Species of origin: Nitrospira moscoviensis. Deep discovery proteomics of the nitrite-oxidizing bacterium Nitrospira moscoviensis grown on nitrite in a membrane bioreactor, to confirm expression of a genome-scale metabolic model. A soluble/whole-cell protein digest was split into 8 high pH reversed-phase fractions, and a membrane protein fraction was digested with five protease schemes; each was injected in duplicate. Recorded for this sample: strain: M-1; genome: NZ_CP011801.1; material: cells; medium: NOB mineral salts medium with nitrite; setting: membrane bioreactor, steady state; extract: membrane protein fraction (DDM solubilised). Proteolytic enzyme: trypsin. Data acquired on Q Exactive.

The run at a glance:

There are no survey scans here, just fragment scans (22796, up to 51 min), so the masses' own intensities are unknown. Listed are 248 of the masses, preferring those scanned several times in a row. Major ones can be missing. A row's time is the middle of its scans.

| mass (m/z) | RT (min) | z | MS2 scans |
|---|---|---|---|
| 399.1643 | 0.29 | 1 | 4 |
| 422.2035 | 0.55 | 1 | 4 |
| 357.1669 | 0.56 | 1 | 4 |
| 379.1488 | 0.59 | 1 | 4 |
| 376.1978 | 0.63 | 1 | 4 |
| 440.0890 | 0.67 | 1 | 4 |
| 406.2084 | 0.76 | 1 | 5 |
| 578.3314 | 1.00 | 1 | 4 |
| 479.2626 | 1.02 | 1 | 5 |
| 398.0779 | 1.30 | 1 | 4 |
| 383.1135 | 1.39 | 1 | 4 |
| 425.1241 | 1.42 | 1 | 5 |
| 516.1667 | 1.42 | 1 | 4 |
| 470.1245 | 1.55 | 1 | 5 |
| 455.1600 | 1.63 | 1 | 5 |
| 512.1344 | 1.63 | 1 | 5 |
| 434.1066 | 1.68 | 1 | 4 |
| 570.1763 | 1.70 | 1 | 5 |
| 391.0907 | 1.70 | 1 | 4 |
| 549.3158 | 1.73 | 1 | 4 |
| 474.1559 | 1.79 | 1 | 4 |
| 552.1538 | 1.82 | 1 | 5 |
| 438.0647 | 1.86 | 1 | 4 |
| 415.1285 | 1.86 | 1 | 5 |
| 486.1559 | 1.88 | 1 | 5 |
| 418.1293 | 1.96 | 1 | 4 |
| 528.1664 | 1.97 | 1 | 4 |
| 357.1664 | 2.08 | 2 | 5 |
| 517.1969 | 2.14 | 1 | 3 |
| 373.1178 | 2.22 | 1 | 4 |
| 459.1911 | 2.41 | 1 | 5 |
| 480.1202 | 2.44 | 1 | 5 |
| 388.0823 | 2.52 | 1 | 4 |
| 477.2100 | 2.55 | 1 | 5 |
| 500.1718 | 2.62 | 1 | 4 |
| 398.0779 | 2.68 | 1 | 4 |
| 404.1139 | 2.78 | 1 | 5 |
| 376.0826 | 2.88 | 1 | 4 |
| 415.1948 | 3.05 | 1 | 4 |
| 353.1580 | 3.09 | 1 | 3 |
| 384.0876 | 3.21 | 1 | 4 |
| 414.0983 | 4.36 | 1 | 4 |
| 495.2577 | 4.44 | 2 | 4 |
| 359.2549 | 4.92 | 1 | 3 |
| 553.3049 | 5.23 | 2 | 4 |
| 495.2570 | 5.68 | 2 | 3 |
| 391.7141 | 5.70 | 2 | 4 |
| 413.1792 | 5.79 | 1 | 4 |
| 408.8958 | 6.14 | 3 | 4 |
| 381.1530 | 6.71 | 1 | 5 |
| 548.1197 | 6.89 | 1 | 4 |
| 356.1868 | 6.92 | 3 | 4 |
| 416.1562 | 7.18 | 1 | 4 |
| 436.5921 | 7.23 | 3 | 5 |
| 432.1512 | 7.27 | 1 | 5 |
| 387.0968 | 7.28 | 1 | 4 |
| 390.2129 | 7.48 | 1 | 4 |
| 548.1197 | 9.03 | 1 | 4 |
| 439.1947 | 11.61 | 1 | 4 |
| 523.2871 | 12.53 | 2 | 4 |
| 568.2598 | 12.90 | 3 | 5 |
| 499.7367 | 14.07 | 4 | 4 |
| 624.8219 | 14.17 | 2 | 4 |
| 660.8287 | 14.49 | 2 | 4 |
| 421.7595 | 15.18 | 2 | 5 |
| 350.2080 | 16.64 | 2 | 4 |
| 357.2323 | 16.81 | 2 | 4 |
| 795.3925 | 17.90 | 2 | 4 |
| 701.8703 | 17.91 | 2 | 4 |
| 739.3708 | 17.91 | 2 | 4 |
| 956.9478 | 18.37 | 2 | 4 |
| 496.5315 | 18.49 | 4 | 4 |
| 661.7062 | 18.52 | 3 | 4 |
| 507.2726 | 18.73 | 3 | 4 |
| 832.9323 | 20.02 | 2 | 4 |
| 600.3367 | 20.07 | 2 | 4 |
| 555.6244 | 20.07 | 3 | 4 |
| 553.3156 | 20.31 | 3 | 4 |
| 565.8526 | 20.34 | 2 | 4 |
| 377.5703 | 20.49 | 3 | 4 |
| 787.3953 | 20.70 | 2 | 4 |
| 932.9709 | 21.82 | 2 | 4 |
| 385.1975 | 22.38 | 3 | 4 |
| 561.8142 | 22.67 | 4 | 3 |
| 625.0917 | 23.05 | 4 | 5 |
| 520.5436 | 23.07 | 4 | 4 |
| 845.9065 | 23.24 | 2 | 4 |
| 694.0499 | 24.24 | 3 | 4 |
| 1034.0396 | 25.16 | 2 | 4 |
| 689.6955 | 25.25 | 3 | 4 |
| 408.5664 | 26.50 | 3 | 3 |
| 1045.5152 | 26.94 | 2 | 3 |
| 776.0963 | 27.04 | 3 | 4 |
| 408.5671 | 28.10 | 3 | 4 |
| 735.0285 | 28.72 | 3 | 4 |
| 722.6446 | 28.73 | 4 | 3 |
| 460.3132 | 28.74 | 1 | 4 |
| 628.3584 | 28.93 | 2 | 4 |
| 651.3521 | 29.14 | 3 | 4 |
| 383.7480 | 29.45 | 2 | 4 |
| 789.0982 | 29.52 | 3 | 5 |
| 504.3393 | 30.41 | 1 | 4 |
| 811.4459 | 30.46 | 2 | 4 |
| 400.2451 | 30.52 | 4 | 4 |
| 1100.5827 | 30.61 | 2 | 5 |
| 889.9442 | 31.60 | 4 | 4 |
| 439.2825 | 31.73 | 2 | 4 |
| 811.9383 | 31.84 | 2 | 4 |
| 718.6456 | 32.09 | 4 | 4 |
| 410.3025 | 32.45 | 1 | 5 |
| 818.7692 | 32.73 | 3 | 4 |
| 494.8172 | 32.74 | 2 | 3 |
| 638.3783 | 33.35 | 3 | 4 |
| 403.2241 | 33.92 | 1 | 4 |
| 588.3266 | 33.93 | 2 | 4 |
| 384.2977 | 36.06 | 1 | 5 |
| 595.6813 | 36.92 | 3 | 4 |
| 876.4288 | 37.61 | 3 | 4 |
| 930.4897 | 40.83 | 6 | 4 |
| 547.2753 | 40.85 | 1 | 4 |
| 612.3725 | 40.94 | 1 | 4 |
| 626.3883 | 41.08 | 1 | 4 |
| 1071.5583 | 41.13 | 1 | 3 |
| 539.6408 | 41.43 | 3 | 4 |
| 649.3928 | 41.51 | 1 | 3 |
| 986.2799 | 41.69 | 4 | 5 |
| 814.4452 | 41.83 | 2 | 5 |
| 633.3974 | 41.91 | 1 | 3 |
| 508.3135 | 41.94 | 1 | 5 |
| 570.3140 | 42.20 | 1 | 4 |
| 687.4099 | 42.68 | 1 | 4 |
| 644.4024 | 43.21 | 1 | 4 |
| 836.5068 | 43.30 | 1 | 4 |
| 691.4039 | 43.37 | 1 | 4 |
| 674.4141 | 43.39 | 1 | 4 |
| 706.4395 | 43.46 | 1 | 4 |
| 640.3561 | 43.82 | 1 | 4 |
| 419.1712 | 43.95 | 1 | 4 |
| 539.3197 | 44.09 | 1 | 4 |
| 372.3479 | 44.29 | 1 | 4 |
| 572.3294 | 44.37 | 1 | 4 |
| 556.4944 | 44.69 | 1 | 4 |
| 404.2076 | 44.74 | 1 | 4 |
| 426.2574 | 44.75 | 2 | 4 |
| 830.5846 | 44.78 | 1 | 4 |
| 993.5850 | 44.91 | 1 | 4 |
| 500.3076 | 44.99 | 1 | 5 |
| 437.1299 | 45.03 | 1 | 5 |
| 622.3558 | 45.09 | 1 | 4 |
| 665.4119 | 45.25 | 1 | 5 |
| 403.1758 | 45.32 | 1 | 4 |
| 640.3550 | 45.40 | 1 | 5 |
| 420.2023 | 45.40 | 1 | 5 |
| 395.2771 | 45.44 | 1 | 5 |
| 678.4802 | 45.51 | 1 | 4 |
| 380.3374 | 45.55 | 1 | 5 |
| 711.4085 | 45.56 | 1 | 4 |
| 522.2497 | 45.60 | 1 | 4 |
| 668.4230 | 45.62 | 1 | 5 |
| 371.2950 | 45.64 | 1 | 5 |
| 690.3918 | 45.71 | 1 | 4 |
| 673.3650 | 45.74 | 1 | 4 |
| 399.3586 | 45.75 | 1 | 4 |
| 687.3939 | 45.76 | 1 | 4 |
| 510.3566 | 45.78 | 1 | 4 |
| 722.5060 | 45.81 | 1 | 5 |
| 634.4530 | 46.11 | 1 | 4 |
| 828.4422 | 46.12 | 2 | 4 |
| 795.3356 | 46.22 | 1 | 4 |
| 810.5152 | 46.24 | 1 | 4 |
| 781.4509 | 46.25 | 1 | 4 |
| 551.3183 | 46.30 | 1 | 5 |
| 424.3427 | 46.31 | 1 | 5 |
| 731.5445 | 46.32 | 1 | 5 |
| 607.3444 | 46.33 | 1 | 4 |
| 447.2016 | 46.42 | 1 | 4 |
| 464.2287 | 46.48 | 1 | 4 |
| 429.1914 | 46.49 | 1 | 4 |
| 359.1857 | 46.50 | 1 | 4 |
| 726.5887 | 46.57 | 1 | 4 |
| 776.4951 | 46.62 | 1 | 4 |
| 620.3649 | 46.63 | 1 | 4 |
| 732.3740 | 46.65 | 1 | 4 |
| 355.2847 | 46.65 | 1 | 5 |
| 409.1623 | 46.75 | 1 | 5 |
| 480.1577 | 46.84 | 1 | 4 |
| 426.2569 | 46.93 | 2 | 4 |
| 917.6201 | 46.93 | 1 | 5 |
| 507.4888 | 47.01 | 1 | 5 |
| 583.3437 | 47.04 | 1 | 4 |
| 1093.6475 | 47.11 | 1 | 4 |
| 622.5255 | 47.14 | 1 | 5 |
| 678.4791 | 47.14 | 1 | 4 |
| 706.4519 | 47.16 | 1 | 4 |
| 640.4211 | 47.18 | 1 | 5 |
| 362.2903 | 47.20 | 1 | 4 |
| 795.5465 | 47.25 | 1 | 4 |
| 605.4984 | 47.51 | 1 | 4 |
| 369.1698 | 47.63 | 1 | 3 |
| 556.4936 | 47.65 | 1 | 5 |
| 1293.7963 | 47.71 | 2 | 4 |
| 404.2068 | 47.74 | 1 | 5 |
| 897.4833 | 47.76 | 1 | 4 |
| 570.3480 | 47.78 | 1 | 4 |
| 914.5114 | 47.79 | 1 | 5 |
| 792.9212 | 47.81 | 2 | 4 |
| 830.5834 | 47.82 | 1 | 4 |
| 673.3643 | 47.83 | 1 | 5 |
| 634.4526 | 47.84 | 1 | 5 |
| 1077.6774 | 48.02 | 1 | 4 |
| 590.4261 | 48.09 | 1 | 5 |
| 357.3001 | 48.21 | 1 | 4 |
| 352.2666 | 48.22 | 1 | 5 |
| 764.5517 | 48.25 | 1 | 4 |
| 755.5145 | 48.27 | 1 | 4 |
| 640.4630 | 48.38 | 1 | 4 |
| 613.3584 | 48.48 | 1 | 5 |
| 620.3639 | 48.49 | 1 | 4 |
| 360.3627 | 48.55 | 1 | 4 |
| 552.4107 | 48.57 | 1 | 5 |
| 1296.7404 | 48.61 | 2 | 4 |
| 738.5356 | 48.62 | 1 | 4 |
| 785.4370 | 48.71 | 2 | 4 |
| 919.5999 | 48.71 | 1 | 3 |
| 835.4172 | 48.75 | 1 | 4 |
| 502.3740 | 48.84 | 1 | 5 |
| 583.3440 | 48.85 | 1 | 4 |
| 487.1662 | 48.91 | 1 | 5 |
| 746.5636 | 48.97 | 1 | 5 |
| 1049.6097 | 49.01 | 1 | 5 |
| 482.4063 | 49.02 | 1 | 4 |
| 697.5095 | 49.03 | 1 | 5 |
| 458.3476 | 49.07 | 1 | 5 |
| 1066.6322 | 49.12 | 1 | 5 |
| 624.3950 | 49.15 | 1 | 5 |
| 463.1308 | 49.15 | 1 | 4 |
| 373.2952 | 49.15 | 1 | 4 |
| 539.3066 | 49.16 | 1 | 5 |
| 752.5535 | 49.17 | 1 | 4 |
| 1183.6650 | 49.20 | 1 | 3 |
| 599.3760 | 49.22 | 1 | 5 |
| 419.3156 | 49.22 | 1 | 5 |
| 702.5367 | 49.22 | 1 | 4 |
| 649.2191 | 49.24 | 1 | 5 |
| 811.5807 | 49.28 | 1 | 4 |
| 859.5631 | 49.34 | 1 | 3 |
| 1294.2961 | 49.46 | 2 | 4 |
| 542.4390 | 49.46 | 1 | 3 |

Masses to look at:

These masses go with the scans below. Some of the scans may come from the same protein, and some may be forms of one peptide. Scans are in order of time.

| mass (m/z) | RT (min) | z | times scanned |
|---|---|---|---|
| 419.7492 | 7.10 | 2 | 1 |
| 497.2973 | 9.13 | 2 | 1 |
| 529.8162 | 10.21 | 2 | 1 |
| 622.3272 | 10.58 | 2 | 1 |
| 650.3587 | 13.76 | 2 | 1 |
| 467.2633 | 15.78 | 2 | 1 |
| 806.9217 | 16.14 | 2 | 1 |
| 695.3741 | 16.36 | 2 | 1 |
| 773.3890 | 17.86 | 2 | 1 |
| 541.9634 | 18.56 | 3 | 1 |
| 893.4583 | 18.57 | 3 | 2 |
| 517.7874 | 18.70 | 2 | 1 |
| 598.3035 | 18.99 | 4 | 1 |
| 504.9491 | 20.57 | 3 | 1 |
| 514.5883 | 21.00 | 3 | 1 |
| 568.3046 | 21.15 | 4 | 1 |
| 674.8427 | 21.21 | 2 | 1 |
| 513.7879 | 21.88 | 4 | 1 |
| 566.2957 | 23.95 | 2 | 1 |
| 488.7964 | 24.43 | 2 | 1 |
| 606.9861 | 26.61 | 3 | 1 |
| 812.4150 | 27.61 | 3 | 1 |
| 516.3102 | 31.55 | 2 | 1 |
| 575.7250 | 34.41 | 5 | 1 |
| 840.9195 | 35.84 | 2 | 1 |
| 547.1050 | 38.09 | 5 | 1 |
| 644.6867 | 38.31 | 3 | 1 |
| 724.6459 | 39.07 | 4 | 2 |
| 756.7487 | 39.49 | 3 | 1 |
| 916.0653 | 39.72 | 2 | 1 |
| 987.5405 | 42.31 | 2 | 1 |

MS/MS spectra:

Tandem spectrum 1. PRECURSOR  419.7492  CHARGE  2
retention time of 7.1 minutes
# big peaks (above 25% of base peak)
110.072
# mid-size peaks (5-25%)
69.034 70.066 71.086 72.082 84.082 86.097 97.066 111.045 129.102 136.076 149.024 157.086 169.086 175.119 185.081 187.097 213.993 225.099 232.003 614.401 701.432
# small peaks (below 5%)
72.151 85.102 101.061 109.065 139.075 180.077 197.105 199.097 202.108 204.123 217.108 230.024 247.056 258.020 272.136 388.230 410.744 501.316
Likeliest peptide: HSLIVNR (high)
Protein: Aminodeoxychorismate synthase, subunit II (pabA, A0A0K2GDM0)
Fragment ions:
imm V: 72.082
imm L/I: 86.097
imm H: 110.072
y(1): 175.119
a(2): 197.105
b(2): 225.099
y(2)-NH3: 272.136
y(3): 388.230
p-H2O^2: 410.744
y(4): 501.316
y(5): 614.401
y(6): 701.432

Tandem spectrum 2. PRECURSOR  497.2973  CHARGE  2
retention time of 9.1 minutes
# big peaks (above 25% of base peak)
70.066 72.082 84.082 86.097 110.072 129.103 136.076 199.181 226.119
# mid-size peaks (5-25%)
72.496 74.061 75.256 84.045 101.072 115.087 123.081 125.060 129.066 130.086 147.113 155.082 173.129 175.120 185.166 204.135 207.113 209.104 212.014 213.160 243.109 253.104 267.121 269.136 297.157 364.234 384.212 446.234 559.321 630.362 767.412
Likeliest peptide: LLHALNQGK (high)
Protein: Uncharacterized protein (NITMOv2_1058, A0A0K2G9F8)
Fragment ions:
imm Q-NH3: 84.045
imm K-NH3: 84.082
imm L/I: 86.097
imm Q: 101.072
imm H: 110.072
y(1)-H2O: 129.103
y(1)-NH3: 130.086
y(1): 147.113
a(2): 199.181
y(2): 204.135
internal-HA: 209.104
internal-NQ: 243.109
b(3): 364.234
y(7)^2: 384.212
y(4): 446.234
y(5): 559.321
y(6): 630.362
y(7): 767.412

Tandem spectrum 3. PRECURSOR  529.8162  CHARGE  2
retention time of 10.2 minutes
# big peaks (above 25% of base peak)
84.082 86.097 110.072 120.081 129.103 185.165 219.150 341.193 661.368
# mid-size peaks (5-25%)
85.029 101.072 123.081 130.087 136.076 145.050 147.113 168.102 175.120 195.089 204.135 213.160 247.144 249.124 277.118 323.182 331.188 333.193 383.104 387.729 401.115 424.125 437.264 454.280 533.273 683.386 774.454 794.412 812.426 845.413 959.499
Likeliest peptide: KEALVKQDK (very low); KASEGLVGVAK (very low)
The fragments do not clearly separate these candidates.
Protein: Uncharacterized protein (NITMOv2_1058, A0A0K2G9F8), if the peptide is right
Fragment ions, assuming the first:
imm K-NH3: 84.082
imm L/I: 86.097
imm Q: 101.072
y(1)-H2O: 129.103
y(1)-NH3: 130.087
y(1): 147.113
Likely also present: VFETQIHGK, charge 2, m/z 529.79; its peaks: y(2) 204.135, b(2) 247.144, y(3) 341.193, y(4) 454.280, y(6) 683.386, y(7) 812.426, y(8) 959.499

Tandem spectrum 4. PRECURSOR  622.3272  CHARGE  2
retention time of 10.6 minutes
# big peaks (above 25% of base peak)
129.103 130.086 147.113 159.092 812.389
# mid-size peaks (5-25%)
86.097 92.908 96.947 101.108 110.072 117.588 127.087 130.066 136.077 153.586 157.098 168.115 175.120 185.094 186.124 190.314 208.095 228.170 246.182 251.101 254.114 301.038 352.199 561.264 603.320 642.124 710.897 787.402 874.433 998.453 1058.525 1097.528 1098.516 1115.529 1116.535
Likeliest peptide: KGPSSPSGNWVK (high)
Protein: Uncharacterized protein (NITMOv2_2883, A0A0K2GEK4)
Fragment ions:
a(1): 101.108
y(1)-H2O: 129.103
y(1)-NH3: 130.086
y(1): 147.113
imm W: 159.092
b(2)-H2O: 168.115
b(2): 186.124
y(2)-H2O: 228.170
y(2): 246.182
b(4)-H2O: 352.199
y(5): 603.320
y(7): 787.402
b(9): 812.389
y(8): 874.433
b(10): 998.453
y(10): 1058.525
b(11): 1097.528
y(11)-NH3: 1098.516
y(11): 1115.529
y(11) 13C: 1116.535

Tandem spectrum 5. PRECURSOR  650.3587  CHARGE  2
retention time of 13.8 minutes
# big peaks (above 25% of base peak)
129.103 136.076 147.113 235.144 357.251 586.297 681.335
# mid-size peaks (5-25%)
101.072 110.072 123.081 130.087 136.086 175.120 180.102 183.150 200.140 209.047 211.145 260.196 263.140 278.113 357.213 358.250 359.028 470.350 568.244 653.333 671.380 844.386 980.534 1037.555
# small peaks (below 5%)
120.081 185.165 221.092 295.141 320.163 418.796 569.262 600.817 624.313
Likeliest peptide: VYGGQSTHIPLK (high)
Protein: Protein translocase subunit SecY (secY, A0A0K2G9W1)
Fragment ions:
imm Q: 101.072
imm H: 110.072
y(1)-H2O: 129.103
y(1)-NH3: 130.087
imm Y: 136.076
y(1): 147.113
internal-IP-CO: 183.150
internal-IP: 211.145
internal-YG: 221.092
a(2): 235.144
y(2): 260.196
b(2): 263.140
internal-YGG: 278.113
b(3): 320.163
y(3): 357.251
y(11)^2: 600.817
y(9): 980.534
y(10): 1037.555

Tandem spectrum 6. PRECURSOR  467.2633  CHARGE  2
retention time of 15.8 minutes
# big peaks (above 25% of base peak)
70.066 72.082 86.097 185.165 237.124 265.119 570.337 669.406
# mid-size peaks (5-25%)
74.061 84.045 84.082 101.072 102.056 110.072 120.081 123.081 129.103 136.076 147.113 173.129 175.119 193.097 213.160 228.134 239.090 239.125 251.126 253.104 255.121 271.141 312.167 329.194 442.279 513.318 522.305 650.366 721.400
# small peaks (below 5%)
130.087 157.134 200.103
Likeliest peptide: TYVGALPGR (high)
Protein: Lon protease (lon, A0A0K2GGH6)
Fragment ions:
imm P: 70.066
imm V: 72.082
a(1): 74.061
imm L/I: 86.097
imm Y: 136.076
y(1): 175.119
internal-VGA: 228.134
a(2): 237.124
b(2): 265.119
y(3)-NH3: 312.167
y(3): 329.194
y(4): 442.279
y(5): 513.318
y(6): 570.337
y(7): 669.406

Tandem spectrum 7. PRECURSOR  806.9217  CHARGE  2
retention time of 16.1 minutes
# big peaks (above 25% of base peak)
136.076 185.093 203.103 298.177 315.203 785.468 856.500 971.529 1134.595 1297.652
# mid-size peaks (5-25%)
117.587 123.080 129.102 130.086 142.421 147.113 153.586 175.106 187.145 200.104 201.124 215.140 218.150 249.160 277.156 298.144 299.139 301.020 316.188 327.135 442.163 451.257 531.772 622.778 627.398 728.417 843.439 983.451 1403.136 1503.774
Likeliest peptide: TTIYYDAGTGRVPAK (high)
Protein: Uncharacterized protein (NITMOv2_4307, A0A0K2GI88)
Fragment ions:
y(1)-H2O: 129.102
y(1)-NH3: 130.086
imm Y: 136.076
y(1): 147.113
a(2): 175.106
b(2)-H2O: 185.093
internal-TI-CO: 187.145
y(2)-NH3: 201.124
b(2): 203.103
internal-TI: 215.140
y(2): 218.150
internal-IY-CO: 249.160
internal-IY: 277.156
b(3)-H2O: 298.177
internal-YY-CO: 299.139
y(3): 315.203
b(3): 316.188
internal-YY: 327.135
internal-YYD: 442.163
y(6): 627.398
y(8): 785.468
y(9): 856.500
y(10): 971.529
y(11): 1134.595
y(12): 1297.652

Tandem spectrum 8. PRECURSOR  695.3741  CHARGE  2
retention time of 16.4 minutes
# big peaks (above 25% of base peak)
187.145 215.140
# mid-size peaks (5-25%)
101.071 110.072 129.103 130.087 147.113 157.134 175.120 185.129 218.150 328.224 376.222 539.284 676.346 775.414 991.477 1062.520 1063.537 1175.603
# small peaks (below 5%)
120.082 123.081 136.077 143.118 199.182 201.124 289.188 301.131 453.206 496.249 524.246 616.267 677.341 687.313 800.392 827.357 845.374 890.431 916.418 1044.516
Likeliest peptide: TLIATDVHYSAAK (high)
Protein: DUF5666 domain-containing protein (NITMOv2_0572, A0A0K2G7S6)
Fragment ions:
imm H: 110.072
y(1)-H2O: 129.103
y(1)-NH3: 130.087
imm Y: 136.077
y(1): 147.113
internal-IA-CO: 157.134
internal-IA: 185.129
a(2): 187.145
y(2)-NH3: 201.124
b(2): 215.140
y(2): 218.150
y(3): 289.188
internal-HY: 301.131
b(3): 328.224
y(4): 376.222
y(9)^2: 496.249
y(5): 539.284
y(6): 676.346
y(7): 775.414
y(8): 890.431
y(9): 991.477
y(10)-H2O: 1044.516
y(10): 1062.520
y(11): 1175.603

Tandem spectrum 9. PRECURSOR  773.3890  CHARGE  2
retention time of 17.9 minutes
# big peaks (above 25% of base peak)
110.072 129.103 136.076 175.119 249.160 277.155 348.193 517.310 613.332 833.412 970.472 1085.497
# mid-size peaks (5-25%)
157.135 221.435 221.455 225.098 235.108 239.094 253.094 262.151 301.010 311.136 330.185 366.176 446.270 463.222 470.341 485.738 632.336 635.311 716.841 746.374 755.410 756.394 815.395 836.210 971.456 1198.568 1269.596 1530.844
Likeliest peptide: IYALDHSNDAALSR (high)
Protein: HD/PDEase domain-containing protein (NITMOv2_3545, A0A0K2GH56)
Fragment ions:
imm H: 110.072
imm Y: 136.076
y(1): 175.119
internal-HS: 225.098
internal-YA: 235.108
a(2): 249.160
internal-DH: 253.094
y(2): 262.151
b(2): 277.155
b(3)-H2O: 330.185
b(3): 348.193
internal-LDH: 366.176
y(4): 446.270
internal-YALD: 463.222
y(9)^2: 485.738
y(5): 517.310
y(6): 632.336
y(12)^2: 635.311
y(13)^2: 716.841
y(7): 746.374
y(8)-H2O: 815.395
y(8): 833.412
y(9): 970.472
y(10): 1085.497
y(11): 1198.568

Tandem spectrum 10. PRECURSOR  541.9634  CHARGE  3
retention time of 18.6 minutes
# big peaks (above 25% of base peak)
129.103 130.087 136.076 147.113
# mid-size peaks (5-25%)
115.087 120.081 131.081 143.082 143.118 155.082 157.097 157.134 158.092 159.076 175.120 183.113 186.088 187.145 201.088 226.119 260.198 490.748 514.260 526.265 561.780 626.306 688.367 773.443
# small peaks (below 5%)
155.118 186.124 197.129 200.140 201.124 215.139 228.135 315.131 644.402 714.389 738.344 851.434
Likeliest peptide: KANAEISHEAAELLK (high)
Protein: Lipoprotein (NITMOv2_2897, A0A0K2GEC4)
Fragment ions:
y(1)-H2O: 129.103
y(1)-NH3: 130.087
y(1): 147.113
b(2)-NH3: 183.113
y(3)^2: 187.145
b(2): 200.140
y(2): 260.198
internal-NAE: 315.131
b(9)^2: 490.748
b(5): 514.260
b(10)^2: 526.265
b(11)^2: 561.780
b(12)^2: 626.306
y(6): 644.402
b(7): 714.389
y(7): 773.443
b(8): 851.434

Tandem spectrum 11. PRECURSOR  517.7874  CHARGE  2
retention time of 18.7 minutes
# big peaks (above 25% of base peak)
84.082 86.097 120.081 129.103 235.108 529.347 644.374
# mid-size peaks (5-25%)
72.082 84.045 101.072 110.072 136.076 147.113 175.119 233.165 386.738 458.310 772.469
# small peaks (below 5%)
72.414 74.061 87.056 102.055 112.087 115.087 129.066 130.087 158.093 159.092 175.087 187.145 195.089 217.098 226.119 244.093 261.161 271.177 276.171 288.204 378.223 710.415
Likeliest peptide: DFKDAGLLR (fairly high); FDKPTGTLR (very low)
The fragments do not clearly separate these candidates.
Protein: Small ribosomal subunit protein bS18 (rpsR, A0A0K2G8B0)
Fragment ions, assuming the first:
imm K-NH3: 84.082
imm L/I: 86.097
internal-AG-CO: 101.072
imm R-NH3: 112.087
imm F: 120.081
internal-AG: 129.066
y(1)-NH3: 158.093
y(1): 175.119
a(2): 235.108
internal-DAG: 244.093
y(2)-NH3: 271.177
internal-FK: 276.171
y(2): 288.204
y(7)-NH3^2: 378.223
y(7)^2: 386.738
y(4): 458.310
y(5): 529.347
y(6): 644.374
y(7): 772.469

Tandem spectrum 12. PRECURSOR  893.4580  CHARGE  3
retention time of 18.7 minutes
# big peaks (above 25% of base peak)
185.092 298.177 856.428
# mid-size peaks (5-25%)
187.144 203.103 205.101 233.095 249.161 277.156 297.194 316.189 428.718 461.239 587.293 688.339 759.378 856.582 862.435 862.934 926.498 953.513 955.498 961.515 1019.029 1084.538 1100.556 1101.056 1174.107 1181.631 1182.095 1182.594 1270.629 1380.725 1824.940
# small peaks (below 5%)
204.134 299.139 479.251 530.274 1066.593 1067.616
Against scan 7, this peptide measures about 1065.52 Da heavier. Recurring here: scan 7's b(2) and b(3). Moved by the same mass: scan 7's y(3) to 1380.725 (y(15) here).
Likeliest peptide: TTIYYDAGTGRVPAKEVPATGPSGGGR (high)
Protein: Uncharacterized protein (NITMOv2_4307, A0A0K2GI88)
Fragment ions:
b(2)-H2O: 185.092
b(2): 203.103
internal-IY-CO: 249.161
internal-IY: 277.156
internal-PAK: 297.194
b(3)-H2O: 298.177
b(3): 316.189
y(10)^2: 428.718
b(4)-H2O: 461.239
b(4): 479.251
y(6): 530.274
y(7): 587.293
y(8): 688.339
y(9): 759.378
y(10): 856.428
b(16)^2: 862.435
b(16)^2 13C: 862.934
y(11): 955.498
y(21)^2: 961.515
y(22)^2: 1019.029
y(12): 1084.538
y(23)^2: 1100.556
y(23)^2 13C: 1101.056
y(24)^2: 1182.095
y(24)^2 13C: 1182.594
y(15): 1380.725

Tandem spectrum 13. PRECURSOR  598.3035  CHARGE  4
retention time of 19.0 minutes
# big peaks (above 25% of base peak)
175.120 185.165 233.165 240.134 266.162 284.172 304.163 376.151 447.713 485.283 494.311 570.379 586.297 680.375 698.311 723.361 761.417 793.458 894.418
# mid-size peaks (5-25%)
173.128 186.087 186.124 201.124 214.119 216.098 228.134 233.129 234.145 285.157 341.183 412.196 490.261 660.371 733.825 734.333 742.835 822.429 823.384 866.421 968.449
Likeliest peptide: GQRHDTQAPYDGSALIADPIHK (fairly high)
Protein: HD/PDEase domain-containing protein (NITMOv2_3545, A0A0K2GH56)
Fragment ions:
b(2): 186.087
internal-GSA: 216.098
y(2)-H2O: 266.162
y(2): 284.172
internal-PYD: 376.151
b(7)^2: 412.196
b(8)^2: 447.713
y(4): 494.311
y(6): 680.375
b(13)-H2O^2: 698.311
b(14)-H2O^2: 733.825
b(14)-H2O^2 13C: 734.333
b(14)^2: 742.835
y(7): 793.458
b(7): 823.384
a(8): 866.421
b(8): 894.418

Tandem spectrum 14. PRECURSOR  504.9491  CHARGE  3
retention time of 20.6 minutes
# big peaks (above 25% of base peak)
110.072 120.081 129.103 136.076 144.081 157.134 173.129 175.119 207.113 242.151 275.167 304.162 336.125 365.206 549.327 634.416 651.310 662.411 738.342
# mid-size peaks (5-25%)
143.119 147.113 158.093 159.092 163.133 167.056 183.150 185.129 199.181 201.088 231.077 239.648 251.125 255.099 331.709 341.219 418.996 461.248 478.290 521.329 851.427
Likeliest peptide: ARHIALISFAEER (high)
Protein: Small ribosomal subunit protein bS18 (rpsR, A0A0K2G8B0)
Fragment ions:
imm H: 110.072
imm F: 120.081
internal-IA-CO: 157.134
y(1)-NH3: 158.093
y(1): 175.119
internal-IA: 185.129
internal-AE: 201.088
b(4)^2: 239.648
b(5)^2: 275.167
y(2): 304.162
b(6)^2: 331.709
b(3): 365.206
b(4): 478.290
a(5): 521.329
b(5): 549.327
a(6): 634.416
y(5): 651.310
b(6): 662.411
y(6): 738.342
y(7): 851.427

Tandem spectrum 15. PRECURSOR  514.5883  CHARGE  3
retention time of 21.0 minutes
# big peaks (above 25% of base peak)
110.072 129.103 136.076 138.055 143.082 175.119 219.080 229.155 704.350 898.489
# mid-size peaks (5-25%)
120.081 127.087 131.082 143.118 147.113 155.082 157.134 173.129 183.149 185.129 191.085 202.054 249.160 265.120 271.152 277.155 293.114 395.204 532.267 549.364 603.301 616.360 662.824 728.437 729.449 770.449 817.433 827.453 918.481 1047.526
Likeliest peptide: AM(ox)LYETLTAHGYR (high)
Protein: Response regulatory domain-containing protein (NITMOv2_3912, A0A0K2GH57)
Fragment ions:
imm H: 110.072
imm Y: 136.076
b(2)-CH4SO: 155.082
y(1): 175.119
a(2): 191.085
b(2): 219.080
y(3): 395.204
y(4): 532.267
y(5): 603.301
y(6): 704.350
y(7): 817.433
y(8): 918.481
y(9): 1047.526

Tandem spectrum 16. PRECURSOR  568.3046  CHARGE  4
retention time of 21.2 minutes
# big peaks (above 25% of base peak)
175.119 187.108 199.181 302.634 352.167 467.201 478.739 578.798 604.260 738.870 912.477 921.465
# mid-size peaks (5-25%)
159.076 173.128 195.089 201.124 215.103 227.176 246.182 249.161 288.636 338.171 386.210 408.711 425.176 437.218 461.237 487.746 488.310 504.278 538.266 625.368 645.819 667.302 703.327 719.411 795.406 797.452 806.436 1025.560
Likeliest peptide: HGSGQHVLGTVTAIDATHIEVK (high)
Protein: DUF5666 domain-containing protein (NITMOv2_0572, A0A0K2G7S6)
Fragment ions:
internal-GT: 159.076
internal-TV-CO: 173.128
b(2): 195.089
internal-TV: 201.124
y(2): 246.182
b(6)^2: 302.634
b(7)^2: 352.167
b(8)^2: 408.711
internal-DATH: 425.176
b(9)^2: 437.218
b(5): 467.201
b(10)-H2O^2: 478.739
b(10)^2: 487.746
y(4): 488.310
y(9)-H2O^2: 504.278
b(12)-H2O^2: 578.798
b(6): 604.260
y(5): 625.368
b(7): 703.327
y(7): 797.452
y(8): 912.477
y(9): 1025.560

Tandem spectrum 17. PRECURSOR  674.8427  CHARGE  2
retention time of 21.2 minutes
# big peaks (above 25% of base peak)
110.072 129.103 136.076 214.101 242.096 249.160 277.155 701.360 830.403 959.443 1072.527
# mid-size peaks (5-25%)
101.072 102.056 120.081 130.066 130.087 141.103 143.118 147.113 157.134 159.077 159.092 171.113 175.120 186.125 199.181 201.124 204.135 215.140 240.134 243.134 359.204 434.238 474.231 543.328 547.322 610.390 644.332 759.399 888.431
Likeliest peptide: unassigned

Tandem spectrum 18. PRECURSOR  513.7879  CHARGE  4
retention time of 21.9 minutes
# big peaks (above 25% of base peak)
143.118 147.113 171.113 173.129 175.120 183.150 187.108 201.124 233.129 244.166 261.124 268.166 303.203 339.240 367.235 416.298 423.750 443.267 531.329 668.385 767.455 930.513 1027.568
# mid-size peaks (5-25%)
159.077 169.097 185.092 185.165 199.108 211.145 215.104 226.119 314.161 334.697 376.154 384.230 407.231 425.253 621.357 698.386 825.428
Likeliest peptide: SNKLPTGIVDPYVHDLKR (high)
Protein: non-specific protein-tyrosine kinase (NITMOv2_3413, A0A0K2GFR4)
Fragment ions:
y(1): 175.120
y(5)^2: 334.697
internal-KLP: 339.240
internal-DPY: 376.154
y(6)^2: 384.230
y(3): 416.298
b(4)-H2O: 425.253
b(4): 443.267
y(4): 531.329
y(5): 668.385
b(7): 698.386
y(6): 767.455
y(7): 930.513
y(8): 1027.568

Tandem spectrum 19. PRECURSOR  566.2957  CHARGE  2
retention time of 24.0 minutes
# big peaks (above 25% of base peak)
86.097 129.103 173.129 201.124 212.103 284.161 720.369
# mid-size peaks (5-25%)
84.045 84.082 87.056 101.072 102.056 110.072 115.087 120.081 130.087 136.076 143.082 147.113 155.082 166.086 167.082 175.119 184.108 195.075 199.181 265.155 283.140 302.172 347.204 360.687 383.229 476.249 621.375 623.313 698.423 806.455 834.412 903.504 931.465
Likeliest peptide: SLPNPFEATR (high)
Protein: Aminodeoxychorismate synthase, subunit II (pabA, A0A0K2GDM0)
Fragment ions:
imm E-H2O: 84.045
imm L/I: 86.097
imm N: 87.056
imm E: 102.056
imm F: 120.081
a(2): 173.129
y(1): 175.119
internal-PN-CO: 184.108
b(2): 201.124
internal-PN: 212.103
y(3): 347.204
y(6)^2: 360.687
y(4): 476.249
y(5): 623.313
y(6): 720.369
y(7): 834.412
y(8): 931.465

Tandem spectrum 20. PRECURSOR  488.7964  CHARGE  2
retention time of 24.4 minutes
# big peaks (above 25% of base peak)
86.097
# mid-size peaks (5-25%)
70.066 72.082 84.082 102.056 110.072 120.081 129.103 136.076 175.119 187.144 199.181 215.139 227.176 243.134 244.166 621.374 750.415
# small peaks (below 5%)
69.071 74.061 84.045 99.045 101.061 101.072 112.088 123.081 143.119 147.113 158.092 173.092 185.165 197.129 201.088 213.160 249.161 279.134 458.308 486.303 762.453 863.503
Likeliest peptide: ILEYLAVR (high)
Protein: Lon protease (lon, A0A0K2GGH6)
Fragment ions:
imm V: 72.082
imm E-H2O: 84.045
imm L/I: 86.097
imm E: 102.056
imm R-NH3: 112.088
imm Y: 136.076
y(1)-NH3: 158.092
y(1): 175.119
a(2): 199.181
internal-LE-CO: 215.139
b(2): 227.176
internal-LE: 243.134
y(4): 458.308
y(5): 621.374
y(6): 750.415
y(7): 863.503

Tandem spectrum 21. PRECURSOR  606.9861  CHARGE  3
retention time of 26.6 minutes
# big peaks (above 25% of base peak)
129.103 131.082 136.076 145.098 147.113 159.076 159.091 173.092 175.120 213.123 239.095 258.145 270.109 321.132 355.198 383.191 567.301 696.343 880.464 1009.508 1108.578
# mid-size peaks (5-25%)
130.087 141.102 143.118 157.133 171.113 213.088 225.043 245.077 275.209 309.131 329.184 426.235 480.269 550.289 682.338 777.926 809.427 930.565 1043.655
Likeliest peptide: SAVAPDGIVEAIESPAHR (high)
Protein: gamma-glutamyl-gamma-aminobutyrate hydrolase (NITMOv2_0185, A0A0K2G6R9)
Fragment ions:
a(2): 131.082
b(2): 159.076
y(1): 175.120
b(3): 258.145
internal-PDG: 270.109
b(4): 329.184
internal-VAPD: 383.191
b(5): 426.235
y(4): 480.269
y(5): 567.301
y(6): 696.343
y(7): 809.427
y(8): 880.464
y(9): 1009.508
y(10): 1108.578

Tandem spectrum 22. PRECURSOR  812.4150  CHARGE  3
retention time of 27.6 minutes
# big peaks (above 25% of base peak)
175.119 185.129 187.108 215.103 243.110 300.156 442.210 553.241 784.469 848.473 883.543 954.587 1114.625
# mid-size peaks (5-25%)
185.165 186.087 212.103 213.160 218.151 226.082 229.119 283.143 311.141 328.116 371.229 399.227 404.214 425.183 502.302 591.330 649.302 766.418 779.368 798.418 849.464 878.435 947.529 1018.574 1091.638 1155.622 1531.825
Likeliest peptide: ALDVENPTPDDIHAVGTVGIVM(ox)R (fairly high)
Protein: Lon protease (lon, A0A0K2GGH6)
Fragment ions:
y(1): 175.119
b(2): 185.129
b(3): 300.156
internal-PDD: 328.116
a(4): 371.229
b(4): 399.227
y(5): 591.330
y(15)-CH4SO^2: 766.418
y(8)-CH4SO: 784.469
y(15)^2: 798.418
y(8): 848.473
y(9)-CH4SO: 883.543
y(9): 947.529
y(10): 1018.574
y(11)-CH4SO: 1091.638
y(11): 1155.622
y(15)-CH4SO: 1531.825

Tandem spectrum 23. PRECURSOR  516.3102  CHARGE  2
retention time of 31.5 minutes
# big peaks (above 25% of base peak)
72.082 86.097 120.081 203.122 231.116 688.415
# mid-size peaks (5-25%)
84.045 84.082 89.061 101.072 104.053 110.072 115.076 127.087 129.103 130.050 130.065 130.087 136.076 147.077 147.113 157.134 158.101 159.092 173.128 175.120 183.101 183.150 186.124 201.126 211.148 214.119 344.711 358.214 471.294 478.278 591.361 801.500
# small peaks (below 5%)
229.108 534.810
Likeliest peptide: MVLPLFVGR (high)
Protein: Lon protease (lon, A0A0K2GGH6)
Fragment ions:
imm V: 72.082
imm L/I: 86.097
imm M: 104.053
imm F: 120.081
y(1): 175.120
a(2): 203.122
b(2): 231.116
y(6)^2: 344.711
internal-PLF: 358.214
internal-LPLF: 471.294
y(4): 478.278
y(5): 591.361
y(6): 688.415
y(7): 801.500

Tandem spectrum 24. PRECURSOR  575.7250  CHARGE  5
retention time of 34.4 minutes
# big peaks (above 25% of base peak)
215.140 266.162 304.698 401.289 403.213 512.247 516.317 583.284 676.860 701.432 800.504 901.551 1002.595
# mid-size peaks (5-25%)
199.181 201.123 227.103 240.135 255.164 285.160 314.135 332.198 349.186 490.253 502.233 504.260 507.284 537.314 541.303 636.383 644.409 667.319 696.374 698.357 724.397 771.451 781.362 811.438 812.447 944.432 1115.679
Likeliest peptide: HKTLGVEGVQFHPESILTTVGKDLLR (fairly high)
Protein: Aminodeoxychorismate synthase, subunit II (pabA, A0A0K2GDM0)
Fragment ions:
internal-SI: 201.123
internal-PE: 227.103
b(2): 266.162
internal-PES: 314.135
y(3): 401.289
b(8)-NH3^2: 403.213
y(4): 516.317
b(5): 537.314
b(6): 636.383
y(5): 644.409
y(6): 701.432
y(14)^2: 771.451
y(7): 800.504
y(8): 901.551
y(9): 1002.595
y(10): 1115.679
Likely also present: LTPGFEAPVLLAYSSR, charge 3, m/z 574.32; its peaks: b(2) 215.140, y(3) 349.186, y(4) 512.247, y(5) 583.284, y(6) 696.374

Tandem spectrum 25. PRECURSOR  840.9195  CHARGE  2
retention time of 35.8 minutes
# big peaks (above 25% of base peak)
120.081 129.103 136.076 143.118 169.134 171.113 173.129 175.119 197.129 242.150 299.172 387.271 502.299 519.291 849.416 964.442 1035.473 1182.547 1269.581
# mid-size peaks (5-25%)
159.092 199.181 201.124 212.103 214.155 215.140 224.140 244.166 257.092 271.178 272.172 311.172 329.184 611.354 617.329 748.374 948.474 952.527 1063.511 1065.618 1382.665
Likeliest peptide: GIQLSFADTMDDVIR (high)
Protein: Lon protease (lon, A0A0K2GGH6)
Fragment ions:
imm F: 120.081
a(2): 143.118
b(2): 171.113
internal-LS-CO: 173.129
y(1): 175.119
internal-LS: 201.124
internal-IQ-CO: 214.155
internal-IQ: 242.150
a(3): 271.178
b(3): 299.172
internal-QLS-H2O: 311.172
internal-QLS: 329.184
y(3): 387.271
y(4): 502.299
y(5): 617.329
y(6): 748.374
y(7): 849.416
y(8): 964.442
y(9): 1035.473
y(10): 1182.547
y(11): 1269.581
y(12): 1382.665

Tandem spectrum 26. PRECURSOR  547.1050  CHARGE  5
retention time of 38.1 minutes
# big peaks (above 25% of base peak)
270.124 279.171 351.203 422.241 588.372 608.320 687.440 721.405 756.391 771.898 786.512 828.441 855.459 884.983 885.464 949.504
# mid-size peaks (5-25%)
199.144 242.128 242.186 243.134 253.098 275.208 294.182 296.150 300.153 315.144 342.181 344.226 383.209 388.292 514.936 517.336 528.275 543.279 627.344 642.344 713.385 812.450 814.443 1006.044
Likeliest peptide: TKRPESLTSREQEILELIWAGFK (fairly high)
Protein: Transcriptional regulator, LuxR family (NITMOv2_4457, A0A0K2GIR6)
Fragment ions:
internal-EI: 243.134
y(2): 294.182
y(5)-NH3^2: 296.150
internal-WAG: 315.144
y(3): 351.203
y(4): 422.241
b(13)^3: 514.936
y(5): 608.320
y(6): 721.405
b(13)^2: 771.898
b(14)^2: 828.441
b(15)^2: 884.983
b(16)^2: 949.504
b(17)^2: 1006.044

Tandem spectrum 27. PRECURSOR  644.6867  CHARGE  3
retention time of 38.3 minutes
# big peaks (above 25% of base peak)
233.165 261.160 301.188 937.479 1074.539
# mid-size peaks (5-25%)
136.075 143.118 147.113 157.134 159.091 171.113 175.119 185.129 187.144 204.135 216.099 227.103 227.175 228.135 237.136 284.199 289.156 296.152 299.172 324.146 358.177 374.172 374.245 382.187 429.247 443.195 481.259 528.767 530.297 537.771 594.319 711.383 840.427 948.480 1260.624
Likeliest peptide: FLLAVQWHPEFLFER (fairly high)
Protein: gamma-glutamyl-gamma-aminobutyrate hydrolase (NITMOv2_0185, A0A0K2G6R9)
Fragment ions:
internal-AV-CO: 143.118
internal-LA-CO: 157.134
imm W: 159.091
internal-AV: 171.113
y(1): 175.119
internal-LA: 185.129
internal-PE: 227.103
internal-LL: 227.175
internal-VQ: 228.135
a(2): 233.165
b(2): 261.160
internal-LAV: 284.199
internal-WH-CO: 296.152
internal-AVQ: 299.172
internal-WH: 324.146
internal-PEF: 374.172
b(3): 374.245
y(8)-H2O^2: 528.767
y(8)^2: 537.771
y(5): 711.383
y(6): 840.427
y(7): 937.479
y(8): 1074.539
y(9): 1260.624

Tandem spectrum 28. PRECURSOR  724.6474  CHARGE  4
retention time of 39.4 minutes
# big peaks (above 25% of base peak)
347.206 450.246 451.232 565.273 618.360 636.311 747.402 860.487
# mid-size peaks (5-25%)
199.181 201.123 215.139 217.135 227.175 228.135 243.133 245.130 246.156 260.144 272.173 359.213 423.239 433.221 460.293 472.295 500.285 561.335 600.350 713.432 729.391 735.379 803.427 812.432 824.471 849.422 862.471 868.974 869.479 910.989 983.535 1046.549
Likeliest peptide: ELAHPFLGKPFLGSELLDALEGTLTAR (fairly high)
Protein: Response regulatory domain-containing protein (NITMOv2_3912, A0A0K2GH57)
Fragment ions:
internal-LL-CO: 199.181
a(2): 215.139
internal-PF-CO: 217.135
internal-LL: 227.175
b(2): 243.133
internal-PF: 245.130
y(2): 246.156
y(3): 347.206
a(4): 423.239
b(4)-H2O: 433.221
b(4): 451.232
y(4): 460.293
y(5): 561.335
y(6)-H2O: 600.350
y(6): 618.360
y(7)-H2O: 729.391
y(7): 747.402
b(15)-H2O^2: 803.427
b(15)^2: 812.432
y(8): 860.487
b(16)^2: 868.974
b(16)^2 13C: 869.479
y(10): 1046.549
Likely also present: MKVILQETLEGVGHLGDLINVADGFAR, charge 4, m/z 724.64; its peaks: b(2) 260.144, b(3) 359.213, y(4) 450.246, b(4) 472.295, y(5) 565.273, y(6) 636.311, y(7) 735.379, y(8) 849.422

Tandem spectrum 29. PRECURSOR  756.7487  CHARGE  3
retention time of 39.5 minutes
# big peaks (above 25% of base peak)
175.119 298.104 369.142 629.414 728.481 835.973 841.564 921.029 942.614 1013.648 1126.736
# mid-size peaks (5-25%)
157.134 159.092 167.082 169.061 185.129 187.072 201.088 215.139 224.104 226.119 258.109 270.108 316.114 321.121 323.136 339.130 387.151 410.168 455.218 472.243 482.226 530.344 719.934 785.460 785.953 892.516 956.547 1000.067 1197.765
Likeliest peptide: DGPSAGITMATAIASALAGIPARR (fairly high)
Protein: Lon protease (lon, A0A0K2GGH6)
Fragment ions:
y(1): 175.119
b(3): 270.108
b(4)-H2O: 339.130
b(5)-H2O: 410.168
y(15)^2: 719.934
y(16)^2: 785.460
y(17)^2: 835.973
y(18)^2: 892.516
y(19)^2: 921.029
y(20)^2: 956.547
y(21)^2: 1000.067

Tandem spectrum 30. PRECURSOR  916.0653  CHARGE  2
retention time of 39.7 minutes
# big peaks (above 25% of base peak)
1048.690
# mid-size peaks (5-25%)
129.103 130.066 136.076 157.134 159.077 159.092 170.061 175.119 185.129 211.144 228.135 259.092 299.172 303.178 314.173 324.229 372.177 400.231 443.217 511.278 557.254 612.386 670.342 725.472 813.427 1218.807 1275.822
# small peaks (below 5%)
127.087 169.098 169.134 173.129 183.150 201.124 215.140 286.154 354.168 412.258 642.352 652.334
Likeliest peptide: AIEELGGIPLILPLVAGR (fairly high)
Protein: gamma-glutamyl-gamma-aminobutyrate hydrolase (NITMOv2_0185, A0A0K2G6R9)
Fragment ions:
a(2): 157.134
y(1): 175.119
internal-IP-CO: 183.150
b(2): 185.129
internal-IP: 211.144
internal-LGG: 228.135
internal-EE: 259.092
y(3)-NH3: 286.154
y(3): 303.178
b(3): 314.173
internal-IPL: 324.229
internal-IEE-H2O: 354.168
internal-IEE: 372.177
b(4): 443.217
y(6): 612.386
a(7): 642.352
b(7)-H2O: 652.334
b(7): 670.342
y(7): 725.472
y(10): 1048.690
y(12): 1218.807
y(13): 1275.822

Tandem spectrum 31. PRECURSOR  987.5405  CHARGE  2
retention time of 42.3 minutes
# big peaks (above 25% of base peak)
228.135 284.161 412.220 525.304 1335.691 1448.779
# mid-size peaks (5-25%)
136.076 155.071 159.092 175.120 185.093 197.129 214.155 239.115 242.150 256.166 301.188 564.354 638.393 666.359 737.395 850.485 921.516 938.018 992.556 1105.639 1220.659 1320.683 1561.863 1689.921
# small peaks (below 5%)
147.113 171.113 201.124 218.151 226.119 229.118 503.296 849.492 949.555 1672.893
Likeliest peptide: unassigned

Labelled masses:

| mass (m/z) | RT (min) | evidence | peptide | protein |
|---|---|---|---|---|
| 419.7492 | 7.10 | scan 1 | HSLIVNR | pabA |
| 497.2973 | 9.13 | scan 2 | LLHALNQGK | Uncharacterized protein (A0A0K2G9F8) |
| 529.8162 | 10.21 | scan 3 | KEALVKQDK (only a guess) | Uncharacterized protein (A0A0K2G9F8), if the peptide is right |
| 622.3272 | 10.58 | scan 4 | KGPSSPSGNWVK | Uncharacterized protein (A0A0K2GEK4) |
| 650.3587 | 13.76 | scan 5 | VYGGQSTHIPLK | secY |
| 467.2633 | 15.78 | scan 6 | TYVGALPGR | lon |
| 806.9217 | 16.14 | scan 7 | TTIYYDAGTGRVPAK | Uncharacterized protein (A0A0K2GI88) |
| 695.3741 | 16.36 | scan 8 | TLIATDVHYSAAK | DUF5666 domain-containing protein (A0A0K2G7S6) |
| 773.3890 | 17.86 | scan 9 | IYALDHSNDAALSR | HD/PDEase domain-containing protein (A0A0K2GH56) |
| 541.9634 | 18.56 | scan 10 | KANAEISHEAAELLK | Lipoprotein (A0A0K2GEC4) |
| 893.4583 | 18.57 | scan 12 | TTIYYDAGTGRVPAKEVPATGPSGGGR | Uncharacterized protein (A0A0K2GI88) |
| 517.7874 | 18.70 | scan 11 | DFKDAGLLR | rpsR |
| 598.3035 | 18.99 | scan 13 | GQRHDTQAPYDGSALIADPIHK | HD/PDEase domain-containing protein (A0A0K2GH56) |
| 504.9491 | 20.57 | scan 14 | ARHIALISFAEER | rpsR |
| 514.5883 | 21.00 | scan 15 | AM(ox)LYETLTAHGYR | Response regulatory domain-containing protein (A0A0K2GH57) |
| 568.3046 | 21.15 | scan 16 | HGSGQHVLGTVTAIDATHIEVK | DUF5666 domain-containing protein (A0A0K2G7S6) |
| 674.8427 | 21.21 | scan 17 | unknown | - |
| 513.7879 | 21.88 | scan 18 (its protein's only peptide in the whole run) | SNKLPTGIVDPYVHDLKR | non-specific protein-tyrosine kinase (A0A0K2GFR4) (rests on one peptide) |
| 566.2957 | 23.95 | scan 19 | SLPNPFEATR | pabA |
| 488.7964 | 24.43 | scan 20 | ILEYLAVR | lon |
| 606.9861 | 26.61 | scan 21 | SAVAPDGIVEAIESPAHR | gamma-glutamyl-gamma-aminobutyrate hydrolase (A0A0K2G6R9) |
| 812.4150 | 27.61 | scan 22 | ALDVENPTPDDIHAVGTVGIVM(ox)R | lon |
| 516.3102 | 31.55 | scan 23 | MVLPLFVGR | lon |
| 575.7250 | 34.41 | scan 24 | HKTLGVEGVQFHPESILTTVGKDLLR | pabA |
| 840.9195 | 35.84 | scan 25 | GIQLSFADTMDDVIR | lon |
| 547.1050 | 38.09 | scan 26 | TKRPESLTSREQEILELIWAGFK | Transcriptional regulator, LuxR family (A0A0K2GIR6) |
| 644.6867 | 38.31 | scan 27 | FLLAVQWHPEFLFER | gamma-glutamyl-gamma-aminobutyrate hydrolase (A0A0K2G6R9) |
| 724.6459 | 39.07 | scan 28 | ELAHPFLGKPFLGSELLDALEGTLTAR | Response regulatory domain-containing protein (A0A0K2GH57) |
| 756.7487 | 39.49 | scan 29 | DGPSAGITMATAIASALAGIPARR | lon |
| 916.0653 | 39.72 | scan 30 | AIEELGGIPLILPLVAGR | gamma-glutamyl-gamma-aminobutyrate hydrolase (A0A0K2G6R9) |
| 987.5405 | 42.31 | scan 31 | unknown | - |

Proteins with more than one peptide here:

- Scans 1, 19 and 24: 3 peptides of Aminodeoxychorismate synthase, subunit II (pabA, A0A0K2GDM0). These scans cover residues 117-126, 128-134 and 157-182 of its 187 residues.
- Scans 6, 20, 22, 23, 25 and 29: 6 peptides of Lon protease (lon, A0A0K2GGH6). These scans cover residues 35-43, 67-89, 346-353, 409-417, 688-711 and 766-780 of its 835 residues.
- Scans 7 and 12: 2 peptides of Uncharacterized protein (NITMOv2_4307, A0A0K2GI88). These scans cover residues 106-132 of its 167 residues.
- Scans 8 and 16: 2 peptides of DUF5666 domain-containing protein (NITMOv2_0572, A0A0K2G7S6). These scans cover residues 21-42 and 90-102 of its 110 residues.
- Scans 9 and 13: 2 peptides of HD/PDEase domain-containing protein (NITMOv2_3545, A0A0K2GH56). These scans cover residues 2-23 and 442-455 of its 472 residues.
- Scans 11 and 14: 2 peptides of Small ribosomal subunit protein bS18 (rpsR, A0A0K2G8B0). These scans cover residues 28-36 and 68-80 of its 80 residues.
- Scans 15 and 28: 2 peptides of Response regulatory domain-containing protein (NITMOv2_3912, A0A0K2GH57). These scans cover residues 37-49 and 118-144 of its 152 residues.
- Scans 21, 27 and 30: 3 peptides of gamma-glutamyl-gamma-aminobutyrate hydrolase (NITMOv2_0185, A0A0K2G6R9). These scans cover residues 35-52 and 194-226 of its 246 residues.